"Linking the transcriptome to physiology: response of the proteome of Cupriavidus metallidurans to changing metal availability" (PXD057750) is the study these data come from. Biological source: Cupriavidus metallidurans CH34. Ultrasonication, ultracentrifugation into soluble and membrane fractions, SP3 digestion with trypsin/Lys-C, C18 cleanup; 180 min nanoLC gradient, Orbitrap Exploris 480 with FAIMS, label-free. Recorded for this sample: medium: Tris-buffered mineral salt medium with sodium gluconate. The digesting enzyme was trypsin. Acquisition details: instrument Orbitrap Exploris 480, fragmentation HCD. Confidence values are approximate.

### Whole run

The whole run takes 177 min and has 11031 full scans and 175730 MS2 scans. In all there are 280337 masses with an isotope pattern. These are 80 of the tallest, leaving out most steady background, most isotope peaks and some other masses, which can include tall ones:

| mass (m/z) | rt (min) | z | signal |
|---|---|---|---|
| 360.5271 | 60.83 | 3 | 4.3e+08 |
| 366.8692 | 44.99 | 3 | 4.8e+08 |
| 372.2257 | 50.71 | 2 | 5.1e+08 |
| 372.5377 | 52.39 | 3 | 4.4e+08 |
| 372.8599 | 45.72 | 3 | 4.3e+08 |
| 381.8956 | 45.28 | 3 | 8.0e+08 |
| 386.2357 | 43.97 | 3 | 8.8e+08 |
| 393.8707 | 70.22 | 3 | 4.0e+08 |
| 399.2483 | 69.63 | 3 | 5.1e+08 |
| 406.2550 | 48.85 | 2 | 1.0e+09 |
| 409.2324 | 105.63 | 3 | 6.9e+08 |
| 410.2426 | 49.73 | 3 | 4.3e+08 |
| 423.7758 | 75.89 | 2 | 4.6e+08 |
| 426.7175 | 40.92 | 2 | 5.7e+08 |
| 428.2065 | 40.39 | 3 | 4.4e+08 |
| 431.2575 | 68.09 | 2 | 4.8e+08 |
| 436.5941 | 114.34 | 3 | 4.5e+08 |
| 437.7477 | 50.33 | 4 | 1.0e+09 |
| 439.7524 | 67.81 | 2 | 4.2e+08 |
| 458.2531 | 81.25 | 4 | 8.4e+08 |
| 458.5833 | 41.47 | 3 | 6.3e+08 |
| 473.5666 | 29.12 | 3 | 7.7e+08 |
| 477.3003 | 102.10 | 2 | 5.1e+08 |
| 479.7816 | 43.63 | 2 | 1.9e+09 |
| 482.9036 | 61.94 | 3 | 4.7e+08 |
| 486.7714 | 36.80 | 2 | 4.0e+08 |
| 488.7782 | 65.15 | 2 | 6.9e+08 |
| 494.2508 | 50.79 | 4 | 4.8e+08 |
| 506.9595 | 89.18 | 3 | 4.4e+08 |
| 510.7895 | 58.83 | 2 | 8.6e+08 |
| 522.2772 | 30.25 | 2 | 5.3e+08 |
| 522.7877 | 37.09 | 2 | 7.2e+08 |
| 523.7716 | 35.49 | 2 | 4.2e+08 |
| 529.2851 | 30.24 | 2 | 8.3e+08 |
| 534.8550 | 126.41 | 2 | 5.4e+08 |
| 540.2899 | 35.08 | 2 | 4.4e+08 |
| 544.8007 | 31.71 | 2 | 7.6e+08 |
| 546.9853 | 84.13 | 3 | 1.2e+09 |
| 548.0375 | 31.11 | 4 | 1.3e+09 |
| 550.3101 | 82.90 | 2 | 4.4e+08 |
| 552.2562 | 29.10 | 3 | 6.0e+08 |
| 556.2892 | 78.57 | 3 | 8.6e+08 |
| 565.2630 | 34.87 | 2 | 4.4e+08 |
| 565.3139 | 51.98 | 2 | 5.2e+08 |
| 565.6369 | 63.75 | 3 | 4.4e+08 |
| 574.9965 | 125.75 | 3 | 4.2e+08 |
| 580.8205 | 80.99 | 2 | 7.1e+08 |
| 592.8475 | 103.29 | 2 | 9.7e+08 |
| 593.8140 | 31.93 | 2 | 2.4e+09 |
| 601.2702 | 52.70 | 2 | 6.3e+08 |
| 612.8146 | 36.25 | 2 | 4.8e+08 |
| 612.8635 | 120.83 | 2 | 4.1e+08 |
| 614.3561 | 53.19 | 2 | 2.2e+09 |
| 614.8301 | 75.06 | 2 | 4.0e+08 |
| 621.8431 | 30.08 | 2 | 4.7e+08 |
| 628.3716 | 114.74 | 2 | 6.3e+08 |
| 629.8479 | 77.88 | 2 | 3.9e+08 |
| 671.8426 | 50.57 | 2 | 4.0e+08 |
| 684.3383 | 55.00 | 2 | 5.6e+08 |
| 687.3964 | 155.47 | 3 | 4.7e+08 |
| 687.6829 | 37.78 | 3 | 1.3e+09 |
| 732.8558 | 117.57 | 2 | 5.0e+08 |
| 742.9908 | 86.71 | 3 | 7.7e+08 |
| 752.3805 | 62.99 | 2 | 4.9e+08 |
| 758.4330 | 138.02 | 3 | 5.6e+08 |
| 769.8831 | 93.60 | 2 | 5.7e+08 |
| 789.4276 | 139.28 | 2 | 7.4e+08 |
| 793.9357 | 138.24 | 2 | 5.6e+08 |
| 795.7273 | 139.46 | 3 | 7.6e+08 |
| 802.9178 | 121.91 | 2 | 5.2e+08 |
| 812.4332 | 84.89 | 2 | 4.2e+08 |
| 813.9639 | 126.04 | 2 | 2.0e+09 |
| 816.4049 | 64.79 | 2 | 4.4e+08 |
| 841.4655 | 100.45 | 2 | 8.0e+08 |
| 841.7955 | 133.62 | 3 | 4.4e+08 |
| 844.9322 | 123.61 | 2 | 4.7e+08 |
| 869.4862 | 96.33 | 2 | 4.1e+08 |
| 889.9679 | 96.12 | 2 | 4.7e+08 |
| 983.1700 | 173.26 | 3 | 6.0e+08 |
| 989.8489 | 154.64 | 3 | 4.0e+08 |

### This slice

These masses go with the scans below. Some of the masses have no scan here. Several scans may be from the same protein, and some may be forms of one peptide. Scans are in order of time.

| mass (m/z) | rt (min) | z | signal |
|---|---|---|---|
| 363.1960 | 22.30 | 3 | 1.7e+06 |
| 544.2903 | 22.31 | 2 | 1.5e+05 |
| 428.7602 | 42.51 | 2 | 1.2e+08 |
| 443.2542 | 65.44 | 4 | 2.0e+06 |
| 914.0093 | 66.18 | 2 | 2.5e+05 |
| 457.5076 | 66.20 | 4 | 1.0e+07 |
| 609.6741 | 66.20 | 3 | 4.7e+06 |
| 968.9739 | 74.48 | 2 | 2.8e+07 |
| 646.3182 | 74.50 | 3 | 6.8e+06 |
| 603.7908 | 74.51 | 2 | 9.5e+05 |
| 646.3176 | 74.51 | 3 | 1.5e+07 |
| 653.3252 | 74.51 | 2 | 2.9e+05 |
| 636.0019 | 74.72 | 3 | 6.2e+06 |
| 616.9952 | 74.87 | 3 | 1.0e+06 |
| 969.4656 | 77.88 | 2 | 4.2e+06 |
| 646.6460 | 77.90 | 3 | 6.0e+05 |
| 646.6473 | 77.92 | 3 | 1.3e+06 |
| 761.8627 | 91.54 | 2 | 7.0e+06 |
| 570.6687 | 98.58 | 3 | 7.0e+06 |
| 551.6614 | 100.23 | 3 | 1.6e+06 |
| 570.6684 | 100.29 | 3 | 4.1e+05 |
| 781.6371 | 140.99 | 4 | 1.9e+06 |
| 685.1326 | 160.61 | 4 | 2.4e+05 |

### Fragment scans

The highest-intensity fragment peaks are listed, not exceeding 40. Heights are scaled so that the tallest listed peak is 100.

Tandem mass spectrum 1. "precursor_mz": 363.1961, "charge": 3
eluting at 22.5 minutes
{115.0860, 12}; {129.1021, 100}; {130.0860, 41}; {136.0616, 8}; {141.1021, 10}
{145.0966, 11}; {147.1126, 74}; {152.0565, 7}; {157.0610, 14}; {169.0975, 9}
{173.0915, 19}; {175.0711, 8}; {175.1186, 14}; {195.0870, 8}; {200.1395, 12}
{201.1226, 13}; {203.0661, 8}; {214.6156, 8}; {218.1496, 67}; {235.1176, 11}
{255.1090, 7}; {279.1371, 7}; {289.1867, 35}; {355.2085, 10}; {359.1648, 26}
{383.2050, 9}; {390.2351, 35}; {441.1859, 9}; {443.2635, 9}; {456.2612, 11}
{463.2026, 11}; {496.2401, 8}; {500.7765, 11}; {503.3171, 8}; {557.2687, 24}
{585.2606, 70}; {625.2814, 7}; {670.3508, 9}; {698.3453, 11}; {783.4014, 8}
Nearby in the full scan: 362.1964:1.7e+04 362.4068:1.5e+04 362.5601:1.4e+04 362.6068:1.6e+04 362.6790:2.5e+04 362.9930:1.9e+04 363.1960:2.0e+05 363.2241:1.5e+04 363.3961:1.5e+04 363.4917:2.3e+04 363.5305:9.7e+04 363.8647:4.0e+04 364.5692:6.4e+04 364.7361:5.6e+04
Candidate: SDRPELTAAK
Probability correct: 0.99
Source protein: Electron transfer flavoprotein subunit alpha (etfA, Q1LQF2)
Ion assignments: 129.1021 (y1-H2O) | 147.1126 (y1) | 585.2606 (b5) | 218.1496 (y2) | 130.0860 (y1-NH3) | 390.2351 (y4) | 289.1867 (y3) | 359.1648 (b3) | 557.2687 (a5) | 173.0915 (TA internal) | 201.1226 (y2-NH3) | 200.1395 (y2-H2O) | 500.7765 (y9²⁺) | 698.3453 (b6) | 145.0966 (y3²⁺) | 383.2050 (RPE internal) | 670.3508 (a6) | 443.2635 (y8²⁺) | 175.0711 (a2) | 203.0661 (b2) | 503.3171 (y5)

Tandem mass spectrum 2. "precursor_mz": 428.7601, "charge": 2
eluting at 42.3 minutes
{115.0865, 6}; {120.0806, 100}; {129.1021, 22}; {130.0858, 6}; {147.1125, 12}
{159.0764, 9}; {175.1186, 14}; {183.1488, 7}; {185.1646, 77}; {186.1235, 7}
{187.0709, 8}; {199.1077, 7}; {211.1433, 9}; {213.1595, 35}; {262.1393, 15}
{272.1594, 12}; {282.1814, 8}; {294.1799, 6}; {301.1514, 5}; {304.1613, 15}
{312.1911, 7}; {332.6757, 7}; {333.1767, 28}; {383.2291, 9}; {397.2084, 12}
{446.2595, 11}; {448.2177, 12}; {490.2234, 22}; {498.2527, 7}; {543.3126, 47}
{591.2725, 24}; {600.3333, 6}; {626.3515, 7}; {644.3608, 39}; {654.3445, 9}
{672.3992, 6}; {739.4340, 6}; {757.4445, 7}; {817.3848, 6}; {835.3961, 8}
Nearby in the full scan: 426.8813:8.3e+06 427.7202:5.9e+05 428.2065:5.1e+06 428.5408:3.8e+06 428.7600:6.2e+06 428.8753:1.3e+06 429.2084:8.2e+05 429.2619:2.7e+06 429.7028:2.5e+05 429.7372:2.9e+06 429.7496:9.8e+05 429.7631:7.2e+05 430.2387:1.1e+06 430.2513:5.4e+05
Candidate: VLTPLADK
Probability correct: 0.99
Source protein: Electron transfer flavoprotein subunit alpha (etfA, Q1LQF2)
Ion assignments: 185.1646 (a2) | 543.3126 (y5) | 644.3608 (y6) | 213.1595 (b2) | 333.1767 (y3) | 129.1021 (y1-H2O) | 262.1393 (y2) | 147.1125 (y1) | 397.2084 (PLAD internal) | 272.1594 (y5²⁺) | 446.2595 (y4) | 211.1433 (PL internal) | 159.0764 (AD-CO internal) | 383.2291 (TPLA internal) | 282.1814 (PLA internal) | 187.0709 (AD internal) | 757.4445 (y7) | 183.1488 (PL-CO internal) | 312.1911 (LTP internal) | 199.1077 (TP internal) | 626.3515 (y6-H2O) | 739.4340 (y7-H2O) | 130.0858 (y1-NH3) | 294.1799 (LTP-H2O internal)
Likely interfering peptide: FGKDPFTGEER, 3+, precursor 428.21. Ions: 175.1186 (y1) | 304.1613 (y2) | 448.2177 (b4) | 490.2234 (y4) | 591.2725 (y5) | 835.3961 (y7)

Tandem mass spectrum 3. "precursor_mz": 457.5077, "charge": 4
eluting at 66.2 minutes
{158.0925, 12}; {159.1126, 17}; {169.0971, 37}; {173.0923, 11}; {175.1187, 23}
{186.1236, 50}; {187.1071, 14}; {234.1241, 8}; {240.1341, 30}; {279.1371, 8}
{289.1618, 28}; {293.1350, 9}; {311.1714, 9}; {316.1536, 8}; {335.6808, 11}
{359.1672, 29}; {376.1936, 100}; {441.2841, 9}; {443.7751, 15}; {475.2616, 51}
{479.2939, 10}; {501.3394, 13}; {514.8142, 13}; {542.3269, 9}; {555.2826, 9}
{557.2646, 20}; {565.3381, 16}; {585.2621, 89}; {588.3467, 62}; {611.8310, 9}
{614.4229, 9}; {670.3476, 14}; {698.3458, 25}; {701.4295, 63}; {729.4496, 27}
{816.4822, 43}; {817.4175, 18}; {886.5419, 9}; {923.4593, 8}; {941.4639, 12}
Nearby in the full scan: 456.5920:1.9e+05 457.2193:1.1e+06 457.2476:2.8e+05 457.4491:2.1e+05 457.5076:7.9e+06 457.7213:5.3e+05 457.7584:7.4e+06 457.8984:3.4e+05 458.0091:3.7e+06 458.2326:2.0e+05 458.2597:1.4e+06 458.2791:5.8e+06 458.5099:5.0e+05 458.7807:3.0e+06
Against scan 1, this peptide measures about 739.44 Da heavier. Shared peaks include scan 1's b3, b5 and b6. Shifted by that mass, divided by the ion's charge: scan 1's y1 to 886.5419 (y8 here), y3²⁺ to 514.8142 (y10²⁺ here).
Candidate: SDRPELTAAK[Carbamidomethyl]IIVSGGR
Probability correct: 0.90
Source protein: Electron transfer flavoprotein subunit alpha (etfA, Q1LQF2)
Ion assignments: 376.1936 (y4) | 585.2621 (b5) | 701.4295 (y7) | 588.3467 (y6) | 475.2616 (y5) | 169.0971 (VS-H2O internal) | 359.1672 (b3) | 289.1618 (y3) | 698.3458 (b6) | 175.1187 (y1) | 557.2646 (a5) | 159.1126 (VS-CO internal) | 565.3381 (y11²⁺) | 443.7751 (y8²⁺) | 187.1071 (VS internal) | 670.3476 (a6) | 514.8142 (y10²⁺) | 941.4639 (b9) | 158.0925 (y1-NH3) | 173.0923 (TA internal) | 479.2939 (y9²⁺) | 886.5419 (y8) | 293.1350 (b5²⁺) | 441.2841 (AAK[Carbamidomethyl]I internal) | 555.2826 (b10-NH3²⁺) | 923.4593 (b9-H2O)

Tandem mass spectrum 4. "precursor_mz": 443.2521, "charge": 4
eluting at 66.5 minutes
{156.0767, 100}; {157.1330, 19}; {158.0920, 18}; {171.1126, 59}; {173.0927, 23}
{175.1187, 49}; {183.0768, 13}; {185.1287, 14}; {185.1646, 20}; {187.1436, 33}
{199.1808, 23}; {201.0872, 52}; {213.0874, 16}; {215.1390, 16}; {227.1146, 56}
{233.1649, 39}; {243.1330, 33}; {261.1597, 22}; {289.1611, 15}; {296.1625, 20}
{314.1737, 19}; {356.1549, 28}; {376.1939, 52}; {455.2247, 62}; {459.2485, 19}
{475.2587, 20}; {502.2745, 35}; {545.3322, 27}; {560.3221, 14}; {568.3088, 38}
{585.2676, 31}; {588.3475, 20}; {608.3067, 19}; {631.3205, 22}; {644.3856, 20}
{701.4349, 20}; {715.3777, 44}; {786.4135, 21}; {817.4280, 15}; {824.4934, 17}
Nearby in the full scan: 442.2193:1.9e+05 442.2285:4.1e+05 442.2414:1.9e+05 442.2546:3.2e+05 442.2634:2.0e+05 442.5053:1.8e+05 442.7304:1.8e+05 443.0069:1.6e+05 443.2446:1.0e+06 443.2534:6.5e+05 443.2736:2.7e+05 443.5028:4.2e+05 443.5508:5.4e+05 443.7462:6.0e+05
Compared with scan 3, the neutral mass is about 57.02 Da lighter. Shared peaks include that scan's b5, y1, y3, y4, y5, y6 and y7.
Candidate: SDRPELTAAKIIVSGGR
Probability correct: 0.90
Source protein: Electron transfer flavoprotein subunit alpha (etfA, Q1LQF2)
Ion assignments: 376.1939 (y4) | 175.1187 (y1) | 585.2676 (b5) | 475.2587 (y5) | 701.4349 (y7) | 588.3475 (y6) | 158.0920 (y1-NH3) | 289.1611 (y3)

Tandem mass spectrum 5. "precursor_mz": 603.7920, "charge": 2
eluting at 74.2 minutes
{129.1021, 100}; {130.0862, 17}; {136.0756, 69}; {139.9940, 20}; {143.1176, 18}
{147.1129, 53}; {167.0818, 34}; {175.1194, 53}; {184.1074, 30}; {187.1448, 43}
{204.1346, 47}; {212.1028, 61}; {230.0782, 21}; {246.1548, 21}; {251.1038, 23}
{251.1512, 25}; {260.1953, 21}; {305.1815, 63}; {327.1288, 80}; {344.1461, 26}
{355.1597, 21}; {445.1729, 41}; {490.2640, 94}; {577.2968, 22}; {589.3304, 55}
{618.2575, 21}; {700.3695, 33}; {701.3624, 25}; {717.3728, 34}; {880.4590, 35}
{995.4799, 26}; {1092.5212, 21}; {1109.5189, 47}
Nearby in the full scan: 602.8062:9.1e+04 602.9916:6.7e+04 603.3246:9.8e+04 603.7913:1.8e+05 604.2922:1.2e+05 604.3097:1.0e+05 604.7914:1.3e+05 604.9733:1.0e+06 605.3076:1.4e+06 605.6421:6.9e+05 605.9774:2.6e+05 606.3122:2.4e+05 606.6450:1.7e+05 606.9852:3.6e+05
Candidate: PNDYQVGQTGK
Probability correct: 0.99
Source protein: Electron transfer flavoprotein subunit alpha (etfA, Q1LQF2)
Ion assignments: 129.1021 (y1-H2O) | 490.2640 (y5) | 327.1288 (b3) | 136.0756 (Y immonium) | 305.1815 (y3) | 212.1028 (b2) | 589.3304 (y6) | 147.1129 (y1) | 204.1346 (y2) | 1109.5189 (y10) | 880.4590 (y8) | 700.3695 (y7-NH3) | 184.1074 (a2) | 995.4799 (y9) | 230.0782 (ND internal) | 618.2575 (b5) | 130.0862 (y1-NH3)

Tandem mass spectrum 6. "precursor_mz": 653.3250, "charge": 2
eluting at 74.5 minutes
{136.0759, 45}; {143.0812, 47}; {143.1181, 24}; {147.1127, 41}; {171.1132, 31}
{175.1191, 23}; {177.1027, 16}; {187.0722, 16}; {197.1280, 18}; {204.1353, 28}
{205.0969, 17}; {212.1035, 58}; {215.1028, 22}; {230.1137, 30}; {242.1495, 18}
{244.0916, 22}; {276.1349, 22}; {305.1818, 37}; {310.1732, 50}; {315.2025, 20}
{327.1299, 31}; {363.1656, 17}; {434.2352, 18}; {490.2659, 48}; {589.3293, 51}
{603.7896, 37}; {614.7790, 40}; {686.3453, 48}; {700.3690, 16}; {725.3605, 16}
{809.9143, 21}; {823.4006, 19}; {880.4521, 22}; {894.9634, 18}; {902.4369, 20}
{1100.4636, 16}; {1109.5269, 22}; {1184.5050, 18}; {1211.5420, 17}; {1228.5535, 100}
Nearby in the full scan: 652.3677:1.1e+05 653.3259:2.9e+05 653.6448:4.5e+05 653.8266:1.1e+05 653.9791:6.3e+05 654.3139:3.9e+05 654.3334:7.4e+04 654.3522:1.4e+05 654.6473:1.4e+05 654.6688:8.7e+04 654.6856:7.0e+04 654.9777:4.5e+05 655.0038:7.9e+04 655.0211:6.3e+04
Against scan 5, the neutral mass is about 99.07 Da heavier. The two peak together, so the shorter may have broken off the longer in the ion source. The peaks in common include that scan's y1, y2, y3, y5, y6, y8 and y10.
Candidate: VPNDYQVGQTGK
Probability correct: 0.99
Source protein: Electron transfer flavoprotein subunit alpha (etfA, Q1LQF2)
Ion assignments: 589.3293 (y6) | 490.2659 (y5) | 136.0759 (Y immonium) | 147.1127 (y1) | 603.7896 (y11²⁺) | 305.1818 (y3) | 327.1299 (PND internal) | 204.1353 (y2) | 1109.5269 (y10) | 880.4521 (y8) | 197.1280 (b2) | 700.3690 (y7-NH3)

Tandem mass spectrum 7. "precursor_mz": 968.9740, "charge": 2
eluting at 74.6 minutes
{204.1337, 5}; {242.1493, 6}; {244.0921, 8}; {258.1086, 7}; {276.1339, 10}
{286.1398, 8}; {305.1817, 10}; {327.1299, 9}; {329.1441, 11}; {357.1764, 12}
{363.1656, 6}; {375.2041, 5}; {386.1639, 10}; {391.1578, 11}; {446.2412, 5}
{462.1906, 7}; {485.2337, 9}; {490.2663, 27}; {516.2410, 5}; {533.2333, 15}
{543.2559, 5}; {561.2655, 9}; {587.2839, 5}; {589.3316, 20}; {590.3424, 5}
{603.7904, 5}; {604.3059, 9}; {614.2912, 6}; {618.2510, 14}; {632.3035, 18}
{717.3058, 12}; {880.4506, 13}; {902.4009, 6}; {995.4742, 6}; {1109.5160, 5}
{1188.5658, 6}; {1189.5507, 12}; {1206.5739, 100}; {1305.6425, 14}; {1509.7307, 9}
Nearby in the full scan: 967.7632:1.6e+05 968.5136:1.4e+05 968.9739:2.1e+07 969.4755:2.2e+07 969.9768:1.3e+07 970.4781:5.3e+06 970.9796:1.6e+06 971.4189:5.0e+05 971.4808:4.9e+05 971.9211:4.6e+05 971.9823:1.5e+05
Against scan 6, the neutral mass is about 631.30 Da heavier. The peaks in common include scan 6's y2, y3, y5, y6, y8, y10 and y11²⁺.
Candidate: AAVDAGFVPNDYQVGQTGK
Probability correct: 0.99
Source protein: Electron transfer flavoprotein subunit alpha (etfA, Q1LQF2)
Ion assignments: 1206.5739 (y11) | 490.2663 (y5) | 589.3316 (y6) | 632.3035 (b7) | 1305.6425 (y12) | 618.2510 (PNDYQ internal) | 880.4506 (y8) | 1189.5507 (y11-NH3) | 357.1764 (b4) | 391.1578 (DAGF internal) | 276.1339 (AGF internal) | 305.1817 (y3) | 604.3059 (a7) | 485.2337 (b6) | 1509.7307 (y14) | 327.1299 (PND internal) | 244.0921 (DAG internal) | 286.1398 (AVD internal) | 1188.5658 (y11-H2O) | 242.1493 (b3) | 995.4742 (y9) | 614.2912 (b7-H2O) | 204.1337 (y2) | 375.2041 (AGFV internal) | 603.7904 (y11²⁺) | 1109.5160 (y10)

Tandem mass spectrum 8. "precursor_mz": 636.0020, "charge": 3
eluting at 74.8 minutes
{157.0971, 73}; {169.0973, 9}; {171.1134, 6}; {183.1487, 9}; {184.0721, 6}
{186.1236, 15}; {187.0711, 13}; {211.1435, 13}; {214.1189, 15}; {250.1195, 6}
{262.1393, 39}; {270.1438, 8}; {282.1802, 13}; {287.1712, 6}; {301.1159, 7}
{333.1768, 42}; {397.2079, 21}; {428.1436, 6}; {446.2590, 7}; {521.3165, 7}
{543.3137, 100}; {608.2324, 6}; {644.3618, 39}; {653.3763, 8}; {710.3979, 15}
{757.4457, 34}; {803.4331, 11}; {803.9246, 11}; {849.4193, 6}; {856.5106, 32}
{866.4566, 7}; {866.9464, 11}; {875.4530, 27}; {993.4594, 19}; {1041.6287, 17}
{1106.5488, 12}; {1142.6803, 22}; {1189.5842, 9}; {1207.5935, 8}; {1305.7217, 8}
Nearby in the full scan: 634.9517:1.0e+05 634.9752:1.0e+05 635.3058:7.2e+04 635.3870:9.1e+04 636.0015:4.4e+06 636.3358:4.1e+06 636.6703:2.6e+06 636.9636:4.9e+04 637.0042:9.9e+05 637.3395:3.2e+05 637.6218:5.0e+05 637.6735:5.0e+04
Relative to scan 2, the neutral mass is about 1049.48 Da heavier. Recurring here: scan 2's y2, y3, y4, y5, y6 and y7.
Candidate: GVGSGENYTK[Carbamidomethyl]VLTPLADK
Probability correct: 0.75
Other candidates: none of these 0.25
Source protein: Electron transfer flavoprotein subunit alpha (etfA, Q1LQF2), if the peptide is right
Ion assignments: 543.3137 (y5) | 157.0971 (b2) | 333.1768 (y3) | 262.1393 (y2) | 644.3618 (y6) | 757.4457 (y7) | 856.5106 (y8) | 875.4530 (y16²⁺) | 1142.6803 (y10) | 397.2079 (PLAD internal) | 1041.6287 (y9) | 186.1236 (a3) | 214.1189 (b3) | 710.3979 (y12²⁺) | 282.1802 (PLA internal) | 187.0711 (GE internal) | 211.1435 (PL internal) | 803.4331 (y14²⁺) | 866.9464 (y16-NH3²⁺) | 183.1487 (PL-CO internal) | 653.3763 (y11²⁺) | 866.4566 (y16-H2O²⁺) | 446.2590 (y4) | 301.1159 (GEN internal) | 521.3165 (y9²⁺) | 287.1712 (TK[Carbamidomethyl] internal)

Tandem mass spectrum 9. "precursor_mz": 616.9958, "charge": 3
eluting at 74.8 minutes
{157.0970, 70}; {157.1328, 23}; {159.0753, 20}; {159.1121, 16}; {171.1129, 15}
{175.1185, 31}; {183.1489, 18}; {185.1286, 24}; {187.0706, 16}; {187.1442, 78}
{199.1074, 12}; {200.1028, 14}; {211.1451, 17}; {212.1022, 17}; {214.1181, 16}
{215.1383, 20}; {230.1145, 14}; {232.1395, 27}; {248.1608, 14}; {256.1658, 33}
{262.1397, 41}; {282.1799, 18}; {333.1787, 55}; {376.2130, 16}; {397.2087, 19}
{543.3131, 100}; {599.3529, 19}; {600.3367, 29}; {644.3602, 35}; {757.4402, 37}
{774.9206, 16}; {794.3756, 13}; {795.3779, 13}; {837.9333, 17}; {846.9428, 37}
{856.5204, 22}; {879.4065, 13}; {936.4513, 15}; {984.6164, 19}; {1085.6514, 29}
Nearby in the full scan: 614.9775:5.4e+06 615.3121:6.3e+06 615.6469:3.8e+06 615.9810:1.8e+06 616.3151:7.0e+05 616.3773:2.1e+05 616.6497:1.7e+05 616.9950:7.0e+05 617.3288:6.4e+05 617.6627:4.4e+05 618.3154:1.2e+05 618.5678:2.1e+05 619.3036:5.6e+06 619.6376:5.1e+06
Against scan 2, this peptide measures about 992.46 Da heavier. Recurring here: that scan's y2, y3, y5, y6 and y7.
Candidate: GVGSGENYTKVLTPLADK
Probability correct: 0.99
Source protein: Electron transfer flavoprotein subunit alpha (etfA, Q1LQF2)
Ion assignments: 543.3131 (y5) | 187.1442 (LT-CO internal) | 157.0970 (b2) | 333.1787 (y3) | 262.1397 (y2) | 846.9428 (y16²⁺) | 757.4402 (y7) | 644.3602 (y6) | 1085.6514 (y10) | 185.1286 (LA internal) | 157.1328 (LA-CO internal) | 856.5204 (y8) | 159.0753 (GE-CO internal) | 215.1383 (LT internal) | 397.2087 (PLAD internal) | 984.6164 (y9) | 282.1799 (PLA internal) | 183.1489 (PL-CO internal) | 211.1451 (PL internal) | 837.9333 (y16-H2O²⁺) | 774.9206 (y14²⁺) | 187.0706 (GE internal) | 214.1181 (b3) | 171.1129 (TP-CO internal) | 199.1074 (TP internal)

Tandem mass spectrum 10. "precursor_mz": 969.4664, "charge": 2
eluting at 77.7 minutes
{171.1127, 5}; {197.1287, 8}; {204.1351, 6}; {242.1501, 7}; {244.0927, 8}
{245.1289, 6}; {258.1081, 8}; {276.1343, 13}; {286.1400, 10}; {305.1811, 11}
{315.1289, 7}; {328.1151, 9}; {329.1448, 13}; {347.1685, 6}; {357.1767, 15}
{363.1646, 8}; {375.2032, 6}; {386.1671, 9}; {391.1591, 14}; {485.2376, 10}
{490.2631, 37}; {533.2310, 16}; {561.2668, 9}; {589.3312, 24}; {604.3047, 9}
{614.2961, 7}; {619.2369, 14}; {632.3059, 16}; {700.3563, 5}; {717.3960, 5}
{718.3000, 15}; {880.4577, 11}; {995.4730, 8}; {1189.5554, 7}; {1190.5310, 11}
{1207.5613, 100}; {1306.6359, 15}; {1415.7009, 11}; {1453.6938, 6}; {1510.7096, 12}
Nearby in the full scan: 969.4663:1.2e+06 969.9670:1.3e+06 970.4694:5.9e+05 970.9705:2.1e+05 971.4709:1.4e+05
Relative to scan 7, this peptide measures about 0.98 Da heavier. Shared peaks include scan 7's b6, b7, y2, y3, y5, y6, y8 and y9. Moved by the same mass: scan 7's y11 to 1207.5613, y12 to 1306.6359, y14 to 1510.7096.
Candidate: AAVDAGFVPN[Deamidated]DYQVGQTGK
Probability correct: 0.95
Source protein: Electron transfer flavoprotein subunit alpha (etfA, Q1LQF2)
Ion assignments: 1207.5613 (y11) | 490.2631 (y5) | 589.3312 (y6) | 632.3059 (b7) | 357.1767 (b4) | 1306.6359 (y12) | 391.1591 (DAGF internal) | 619.2369 (PN[Deamidated]DYQ internal) | 276.1343 (AGF internal) | 1510.7096 (y14) | 305.1811 (y3) | 880.4577 (y8) | 1190.5310 (y11-NH3) | 485.2376 (b6) | 286.1400 (AVD internal) | 328.1151 (PN[Deamidated]D internal) | 197.1287 (VP internal) | 995.4730 (y9) | 244.0927 (DAG internal) | 614.2961 (b7-H2O) | 1189.5554 (y11-H2O) | 242.1501 (b3) | 204.1351 (y2) | 375.2032 (AGFV internal) | 1453.6938 (y13) | 171.1127 (AV internal) | 717.3960 (y7) | 700.3563 (y7-NH3)

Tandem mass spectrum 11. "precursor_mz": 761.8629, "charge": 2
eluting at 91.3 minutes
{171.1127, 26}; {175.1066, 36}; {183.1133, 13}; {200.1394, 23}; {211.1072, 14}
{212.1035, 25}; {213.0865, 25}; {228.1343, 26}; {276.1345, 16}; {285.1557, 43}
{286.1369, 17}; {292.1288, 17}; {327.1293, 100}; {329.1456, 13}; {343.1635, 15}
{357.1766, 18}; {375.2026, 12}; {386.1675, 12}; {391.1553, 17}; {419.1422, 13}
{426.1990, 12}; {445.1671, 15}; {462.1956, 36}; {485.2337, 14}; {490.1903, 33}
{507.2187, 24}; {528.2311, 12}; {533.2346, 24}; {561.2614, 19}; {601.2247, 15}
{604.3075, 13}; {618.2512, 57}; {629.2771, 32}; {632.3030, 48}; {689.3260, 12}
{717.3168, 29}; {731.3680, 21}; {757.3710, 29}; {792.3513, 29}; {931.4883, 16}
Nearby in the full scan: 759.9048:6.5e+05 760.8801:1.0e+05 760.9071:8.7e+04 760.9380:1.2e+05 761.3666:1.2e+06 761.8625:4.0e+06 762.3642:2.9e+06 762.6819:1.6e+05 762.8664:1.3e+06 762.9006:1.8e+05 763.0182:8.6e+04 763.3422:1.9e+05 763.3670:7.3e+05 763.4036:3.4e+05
Relative to scan 7, the neutral mass is about 414.22 Da lighter. The peaks in common include that scan's b4, b6 and b7. Moved by the same mass: scan 7's y6 to 175.1066 (y2 here), y11 to 792.3513 (y7 here).
Candidate: AAVDAGFVPNDYQVG
Probability correct: 0.90
Source protein: Electron transfer flavoprotein subunit alpha (etfA, Q1LQF2)
Ion assignments: 632.3030 (b7) | 285.1557 (y3-H2O) | 175.1066 (y2) | 792.3513 (y7) | 731.3680 (b8) | 357.1766 (b4) | 286.1369 (y3-NH3) | 485.2337 (b6) | 604.3075 (a7)

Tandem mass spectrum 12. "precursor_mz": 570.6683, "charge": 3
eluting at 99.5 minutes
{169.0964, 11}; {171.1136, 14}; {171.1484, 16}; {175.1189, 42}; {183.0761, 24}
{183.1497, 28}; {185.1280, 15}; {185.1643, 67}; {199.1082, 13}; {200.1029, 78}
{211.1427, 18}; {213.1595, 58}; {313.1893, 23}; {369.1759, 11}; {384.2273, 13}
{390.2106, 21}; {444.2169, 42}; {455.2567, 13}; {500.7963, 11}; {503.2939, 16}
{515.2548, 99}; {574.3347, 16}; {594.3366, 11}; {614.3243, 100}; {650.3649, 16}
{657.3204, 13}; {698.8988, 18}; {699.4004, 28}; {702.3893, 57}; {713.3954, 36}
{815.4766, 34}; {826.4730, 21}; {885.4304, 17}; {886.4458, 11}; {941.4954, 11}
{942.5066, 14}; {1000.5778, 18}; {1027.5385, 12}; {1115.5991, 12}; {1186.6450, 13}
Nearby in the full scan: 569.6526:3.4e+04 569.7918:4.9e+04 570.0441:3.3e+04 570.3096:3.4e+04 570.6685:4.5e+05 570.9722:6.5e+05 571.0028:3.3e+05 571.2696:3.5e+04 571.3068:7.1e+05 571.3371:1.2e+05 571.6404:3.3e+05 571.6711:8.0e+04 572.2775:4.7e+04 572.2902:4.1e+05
Against scan 2, the neutral mass is about 853.48 Da heavier. Shared peaks include scan 2's b2. Shifted by that mass, divided by the ion's charge: scan 2's y1 to 1000.5778 (y10 here), y2 to 1115.5991 (y11 here), y3 to 1186.6450 (y12 here), y5²⁺ to 698.8988 (y14²⁺ here).
Candidate: VLTPLADK[Carbamidomethyl]LGAALGASR
Probability correct: 0.90
Source protein: Electron transfer flavoprotein subunit alpha (etfA, Q1LQF2)
Ion assignments: 200.1029 (GAA internal) | 185.1643 (a2) | 213.1595 (b2) | 702.3893 (y8) | 175.1189 (y1) | 815.4766 (y9) | 699.4004 (y14²⁺ iso1) | 313.1893 (LGAA internal) | 390.2106 (y4) | 1000.5778 (y10) | 698.8988 (y14²⁺) | 650.3649 (y13²⁺) | 503.2939 (y5) | 574.3347 (y6) | 1186.6450 (y12) | 1115.5991 (y11) | 500.7963 (y10²⁺)

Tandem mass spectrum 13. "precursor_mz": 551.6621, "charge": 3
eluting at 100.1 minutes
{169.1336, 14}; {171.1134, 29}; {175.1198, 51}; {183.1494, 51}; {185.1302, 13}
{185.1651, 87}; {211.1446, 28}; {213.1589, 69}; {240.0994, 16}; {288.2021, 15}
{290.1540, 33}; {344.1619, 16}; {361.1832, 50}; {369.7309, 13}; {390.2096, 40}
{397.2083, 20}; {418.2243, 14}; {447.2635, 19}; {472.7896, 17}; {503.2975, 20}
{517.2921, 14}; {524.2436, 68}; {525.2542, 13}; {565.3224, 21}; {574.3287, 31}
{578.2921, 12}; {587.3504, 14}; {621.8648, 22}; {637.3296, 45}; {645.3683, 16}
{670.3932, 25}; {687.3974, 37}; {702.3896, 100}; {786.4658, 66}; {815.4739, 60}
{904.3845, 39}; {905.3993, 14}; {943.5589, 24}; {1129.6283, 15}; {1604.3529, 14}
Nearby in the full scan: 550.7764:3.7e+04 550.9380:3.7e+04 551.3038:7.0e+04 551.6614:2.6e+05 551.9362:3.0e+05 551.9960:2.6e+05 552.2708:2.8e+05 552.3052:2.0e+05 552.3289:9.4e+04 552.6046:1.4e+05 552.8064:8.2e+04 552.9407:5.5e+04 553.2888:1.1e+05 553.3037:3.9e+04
Relative to scan 12, this peptide measures about 57.02 Da lighter. Shared peaks include that scan's b2, y1, y4, y5, y6, y8 and y9. Shifted by that mass, divided by the ion's charge: that scan's y10 to 943.5589, y12 to 1129.6283, y13²⁺ to 621.8648, y14²⁺ to 670.3932.
Candidate: VLTPLADKLGAALGASR
Probability correct: 0.99
Source protein: Electron transfer flavoprotein subunit alpha (etfA, Q1LQF2)
Ion assignments: 702.3896 (y8) | 185.1651 (a2) | 213.1589 (b2) | 815.4739 (y9) | 175.1198 (y1) | 183.1494 (PL-CO internal) | 390.2096 (y4) | 574.3287 (y6) | 171.1134 (LG internal) | 211.1446 (PL internal) | 670.3932 (y14²⁺) | 943.5589 (y10) | 621.8648 (y13²⁺) | 565.3224 (y12²⁺) | 503.2975 (y5) | 397.2083 (PLAD internal) | 447.2635 (y14³⁺) | 645.3683 (y7) | 1129.6283 (y12) | 185.1302 (LA internal)

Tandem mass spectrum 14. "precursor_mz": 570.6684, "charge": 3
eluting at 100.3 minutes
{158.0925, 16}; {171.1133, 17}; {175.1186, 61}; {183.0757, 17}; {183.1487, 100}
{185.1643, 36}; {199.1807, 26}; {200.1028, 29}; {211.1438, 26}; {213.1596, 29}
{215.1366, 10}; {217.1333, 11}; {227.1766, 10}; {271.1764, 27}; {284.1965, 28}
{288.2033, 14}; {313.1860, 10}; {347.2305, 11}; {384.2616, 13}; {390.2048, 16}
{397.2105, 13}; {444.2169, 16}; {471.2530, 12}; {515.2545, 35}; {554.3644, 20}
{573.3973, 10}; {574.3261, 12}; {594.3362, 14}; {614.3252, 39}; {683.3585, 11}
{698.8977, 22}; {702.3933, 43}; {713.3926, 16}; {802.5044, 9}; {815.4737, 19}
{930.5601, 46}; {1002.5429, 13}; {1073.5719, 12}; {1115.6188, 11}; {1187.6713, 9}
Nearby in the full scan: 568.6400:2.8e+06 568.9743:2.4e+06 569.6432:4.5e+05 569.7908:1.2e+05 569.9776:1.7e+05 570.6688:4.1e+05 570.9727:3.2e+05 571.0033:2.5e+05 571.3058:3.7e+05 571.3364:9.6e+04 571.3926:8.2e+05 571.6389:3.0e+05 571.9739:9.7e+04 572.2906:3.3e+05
The same precursor as scan 12. Recurring here: that scan's b2, y1, y4, y6, y8, y9, y11 and y14²⁺.
Candidate: VLTPLADK[Carbamidomethyl]LGAALGASR
Probability correct: 0.70
Other candidates: none of these 0.30
Source protein: Electron transfer flavoprotein subunit alpha (etfA, Q1LQF2), if the peptide is right
Ion assignments: 175.1186 (y1) | 702.3933 (y8) | 185.1643 (a2) | 200.1028 (GAA internal) | 213.1596 (b2) | 698.8977 (y14²⁺) | 815.4737 (y9) | 158.0925 (y1-NH3) | 390.2048 (y4) | 397.2105 (PLAD internal) | 574.3261 (y6) | 471.2530 (DK[Carbamidomethyl]LG internal) | 1115.6188 (y11) | 313.1860 (LGAA internal)

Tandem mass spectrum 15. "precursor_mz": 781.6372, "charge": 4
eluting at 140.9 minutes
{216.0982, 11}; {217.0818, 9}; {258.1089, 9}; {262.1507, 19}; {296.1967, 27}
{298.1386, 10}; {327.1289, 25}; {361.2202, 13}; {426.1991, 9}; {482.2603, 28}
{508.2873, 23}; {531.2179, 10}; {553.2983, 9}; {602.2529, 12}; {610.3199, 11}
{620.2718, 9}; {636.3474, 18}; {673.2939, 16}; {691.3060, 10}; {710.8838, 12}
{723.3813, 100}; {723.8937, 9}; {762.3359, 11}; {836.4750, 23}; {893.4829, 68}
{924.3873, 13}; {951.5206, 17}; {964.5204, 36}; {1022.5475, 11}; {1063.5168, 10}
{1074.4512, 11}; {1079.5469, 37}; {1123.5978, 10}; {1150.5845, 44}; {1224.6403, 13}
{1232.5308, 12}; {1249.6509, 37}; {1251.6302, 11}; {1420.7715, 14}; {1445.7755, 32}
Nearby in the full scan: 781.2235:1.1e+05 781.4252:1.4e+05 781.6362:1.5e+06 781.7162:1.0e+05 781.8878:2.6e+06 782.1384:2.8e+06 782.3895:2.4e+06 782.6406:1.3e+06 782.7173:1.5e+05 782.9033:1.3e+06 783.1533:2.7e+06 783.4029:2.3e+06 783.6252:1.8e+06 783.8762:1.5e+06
Candidate: GTGFDAAAAEGGSASVDTIPVVADAGISQFVSR
Probability correct: 0.99
Source protein: Electron transfer flavoprotein subunit alpha (etfA, Q1LQF2)
Ion assignments: 723.3813 (y6) | 893.4829 (y8) | 1150.5845 (y11) | 1249.6509 (y12) | 1079.5469 (y10) | 964.5204 (y9) | 1445.7755 (y14) | 482.2603 (PVVAD internal) | 296.1967 (PVV internal) | 508.2873 (y4) | 262.1507 (y2) | 636.3474 (y5) | 673.2939 (b8-H2O) | 361.2202 (y3) | 602.2529 (b7-H2O) | 216.0982 (b3) | 1074.4512 (b13-H2O) | 762.3359 (b9) | 531.2179 (b6-H2O) | 691.3060 (b8) | 620.2718 (b7) | 217.0818 (DT internal) | 553.2983 (PVVADA internal) | 258.1089 (DAA internal)

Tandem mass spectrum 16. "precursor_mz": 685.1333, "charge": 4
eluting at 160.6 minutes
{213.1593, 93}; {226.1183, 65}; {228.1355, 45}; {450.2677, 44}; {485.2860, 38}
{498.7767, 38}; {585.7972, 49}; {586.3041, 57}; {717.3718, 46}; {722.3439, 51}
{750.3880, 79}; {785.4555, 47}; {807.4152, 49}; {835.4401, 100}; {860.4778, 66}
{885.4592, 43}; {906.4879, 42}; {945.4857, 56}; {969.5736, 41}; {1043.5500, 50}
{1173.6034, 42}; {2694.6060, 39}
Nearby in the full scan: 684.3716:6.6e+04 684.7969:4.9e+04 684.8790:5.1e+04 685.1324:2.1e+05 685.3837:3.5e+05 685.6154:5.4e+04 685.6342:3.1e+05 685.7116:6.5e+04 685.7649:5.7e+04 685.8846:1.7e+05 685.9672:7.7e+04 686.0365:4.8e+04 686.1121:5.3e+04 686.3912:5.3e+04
Candidate: IVAPQLYIAVGISGAIQHLAGMK[Carbamidomethyl]DSK
Probability correct: 0.35
Other candidates: none of these 0.65
Source protein: Electron transfer flavoprotein subunit alpha (etfA, Q1LQF2), if the peptide is right
Ion assignments: 835.4401 (y16²⁺) | 213.1593 (b2) | 750.3880 (y14²⁺) | 226.1183 (PQ internal) | 586.3041 (y10²⁺) | 722.3439 (y6) | 1043.5500 (y9) | 785.4555 (b7) | 228.1355 (AVG internal) | 906.4879 (y8) | 969.5736 (b9)

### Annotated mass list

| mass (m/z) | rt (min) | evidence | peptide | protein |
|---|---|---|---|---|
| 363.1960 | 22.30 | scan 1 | SDRPELTAAK | etfA |
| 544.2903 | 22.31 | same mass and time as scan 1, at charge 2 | SDRPELTAAK | etfA |
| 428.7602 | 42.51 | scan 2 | VLTPLADK | etfA |
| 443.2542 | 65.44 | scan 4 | SDRPELTAAKIIVSGGR | etfA |
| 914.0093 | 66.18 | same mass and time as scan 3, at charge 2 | SDRPELTAAK[Carbamidomethyl]IIVSGGR | etfA |
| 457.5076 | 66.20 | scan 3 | SDRPELTAAK[Carbamidomethyl]IIVSGGR | etfA |
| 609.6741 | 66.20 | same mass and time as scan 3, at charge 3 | SDRPELTAAK[Carbamidomethyl]IIVSGGR | etfA |
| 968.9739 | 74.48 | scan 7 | AAVDAGFVPNDYQVGQTGK | etfA |
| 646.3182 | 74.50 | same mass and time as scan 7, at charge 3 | AAVDAGFVPNDYQVGQTGK | etfA |
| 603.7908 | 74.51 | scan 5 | PNDYQVGQTGK | etfA |
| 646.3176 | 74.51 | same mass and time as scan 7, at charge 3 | AAVDAGFVPNDYQVGQTGK | etfA |
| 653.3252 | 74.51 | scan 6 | VPNDYQVGQTGK | etfA |
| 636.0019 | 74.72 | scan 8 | GVGSGENYTK[Carbamidomethyl]VLTPLADK (uncertain) | etfA, if the peptide is right |
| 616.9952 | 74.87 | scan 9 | GVGSGENYTKVLTPLADK | etfA |
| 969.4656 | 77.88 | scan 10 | AAVDAGFVPN[Deamidated]DYQVGQTGK | etfA |
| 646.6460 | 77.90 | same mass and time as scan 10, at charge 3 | AAVDAGFVPN[Deamidated]DYQVGQTGK | etfA |
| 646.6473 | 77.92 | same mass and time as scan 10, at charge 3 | AAVDAGFVPN[Deamidated]DYQVGQTGK | etfA |
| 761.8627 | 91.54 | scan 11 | AAVDAGFVPNDYQVG | etfA |
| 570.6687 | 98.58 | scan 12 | VLTPLADK[Carbamidomethyl]LGAALGASR | etfA |
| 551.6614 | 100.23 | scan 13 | VLTPLADKLGAALGASR | etfA |
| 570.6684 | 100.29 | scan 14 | VLTPLADK[Carbamidomethyl]LGAALGASR (uncertain) | etfA, if the peptide is right |
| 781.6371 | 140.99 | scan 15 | GTGFDAAAAEGGSASVDTIPVVADAGISQFVSR | etfA |
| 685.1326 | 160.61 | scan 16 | IVAPQLYIAVGISGAIQHLAGMK[Carbamidomethyl]DSK (only a guess) | etfA, if the peptide is right |

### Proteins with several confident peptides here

- Scans 1, 2, 3, 4, 5, 6, 7, 9, 10, 11, 12, 13 and 15: 10 peptides of Electron transfer flavoprotein subunit alpha (etfA, Q1LQF2). These scans cover residues 149-181 and 186-248 of its 311 residues. Scans 8, 14 and 16 may belong here too.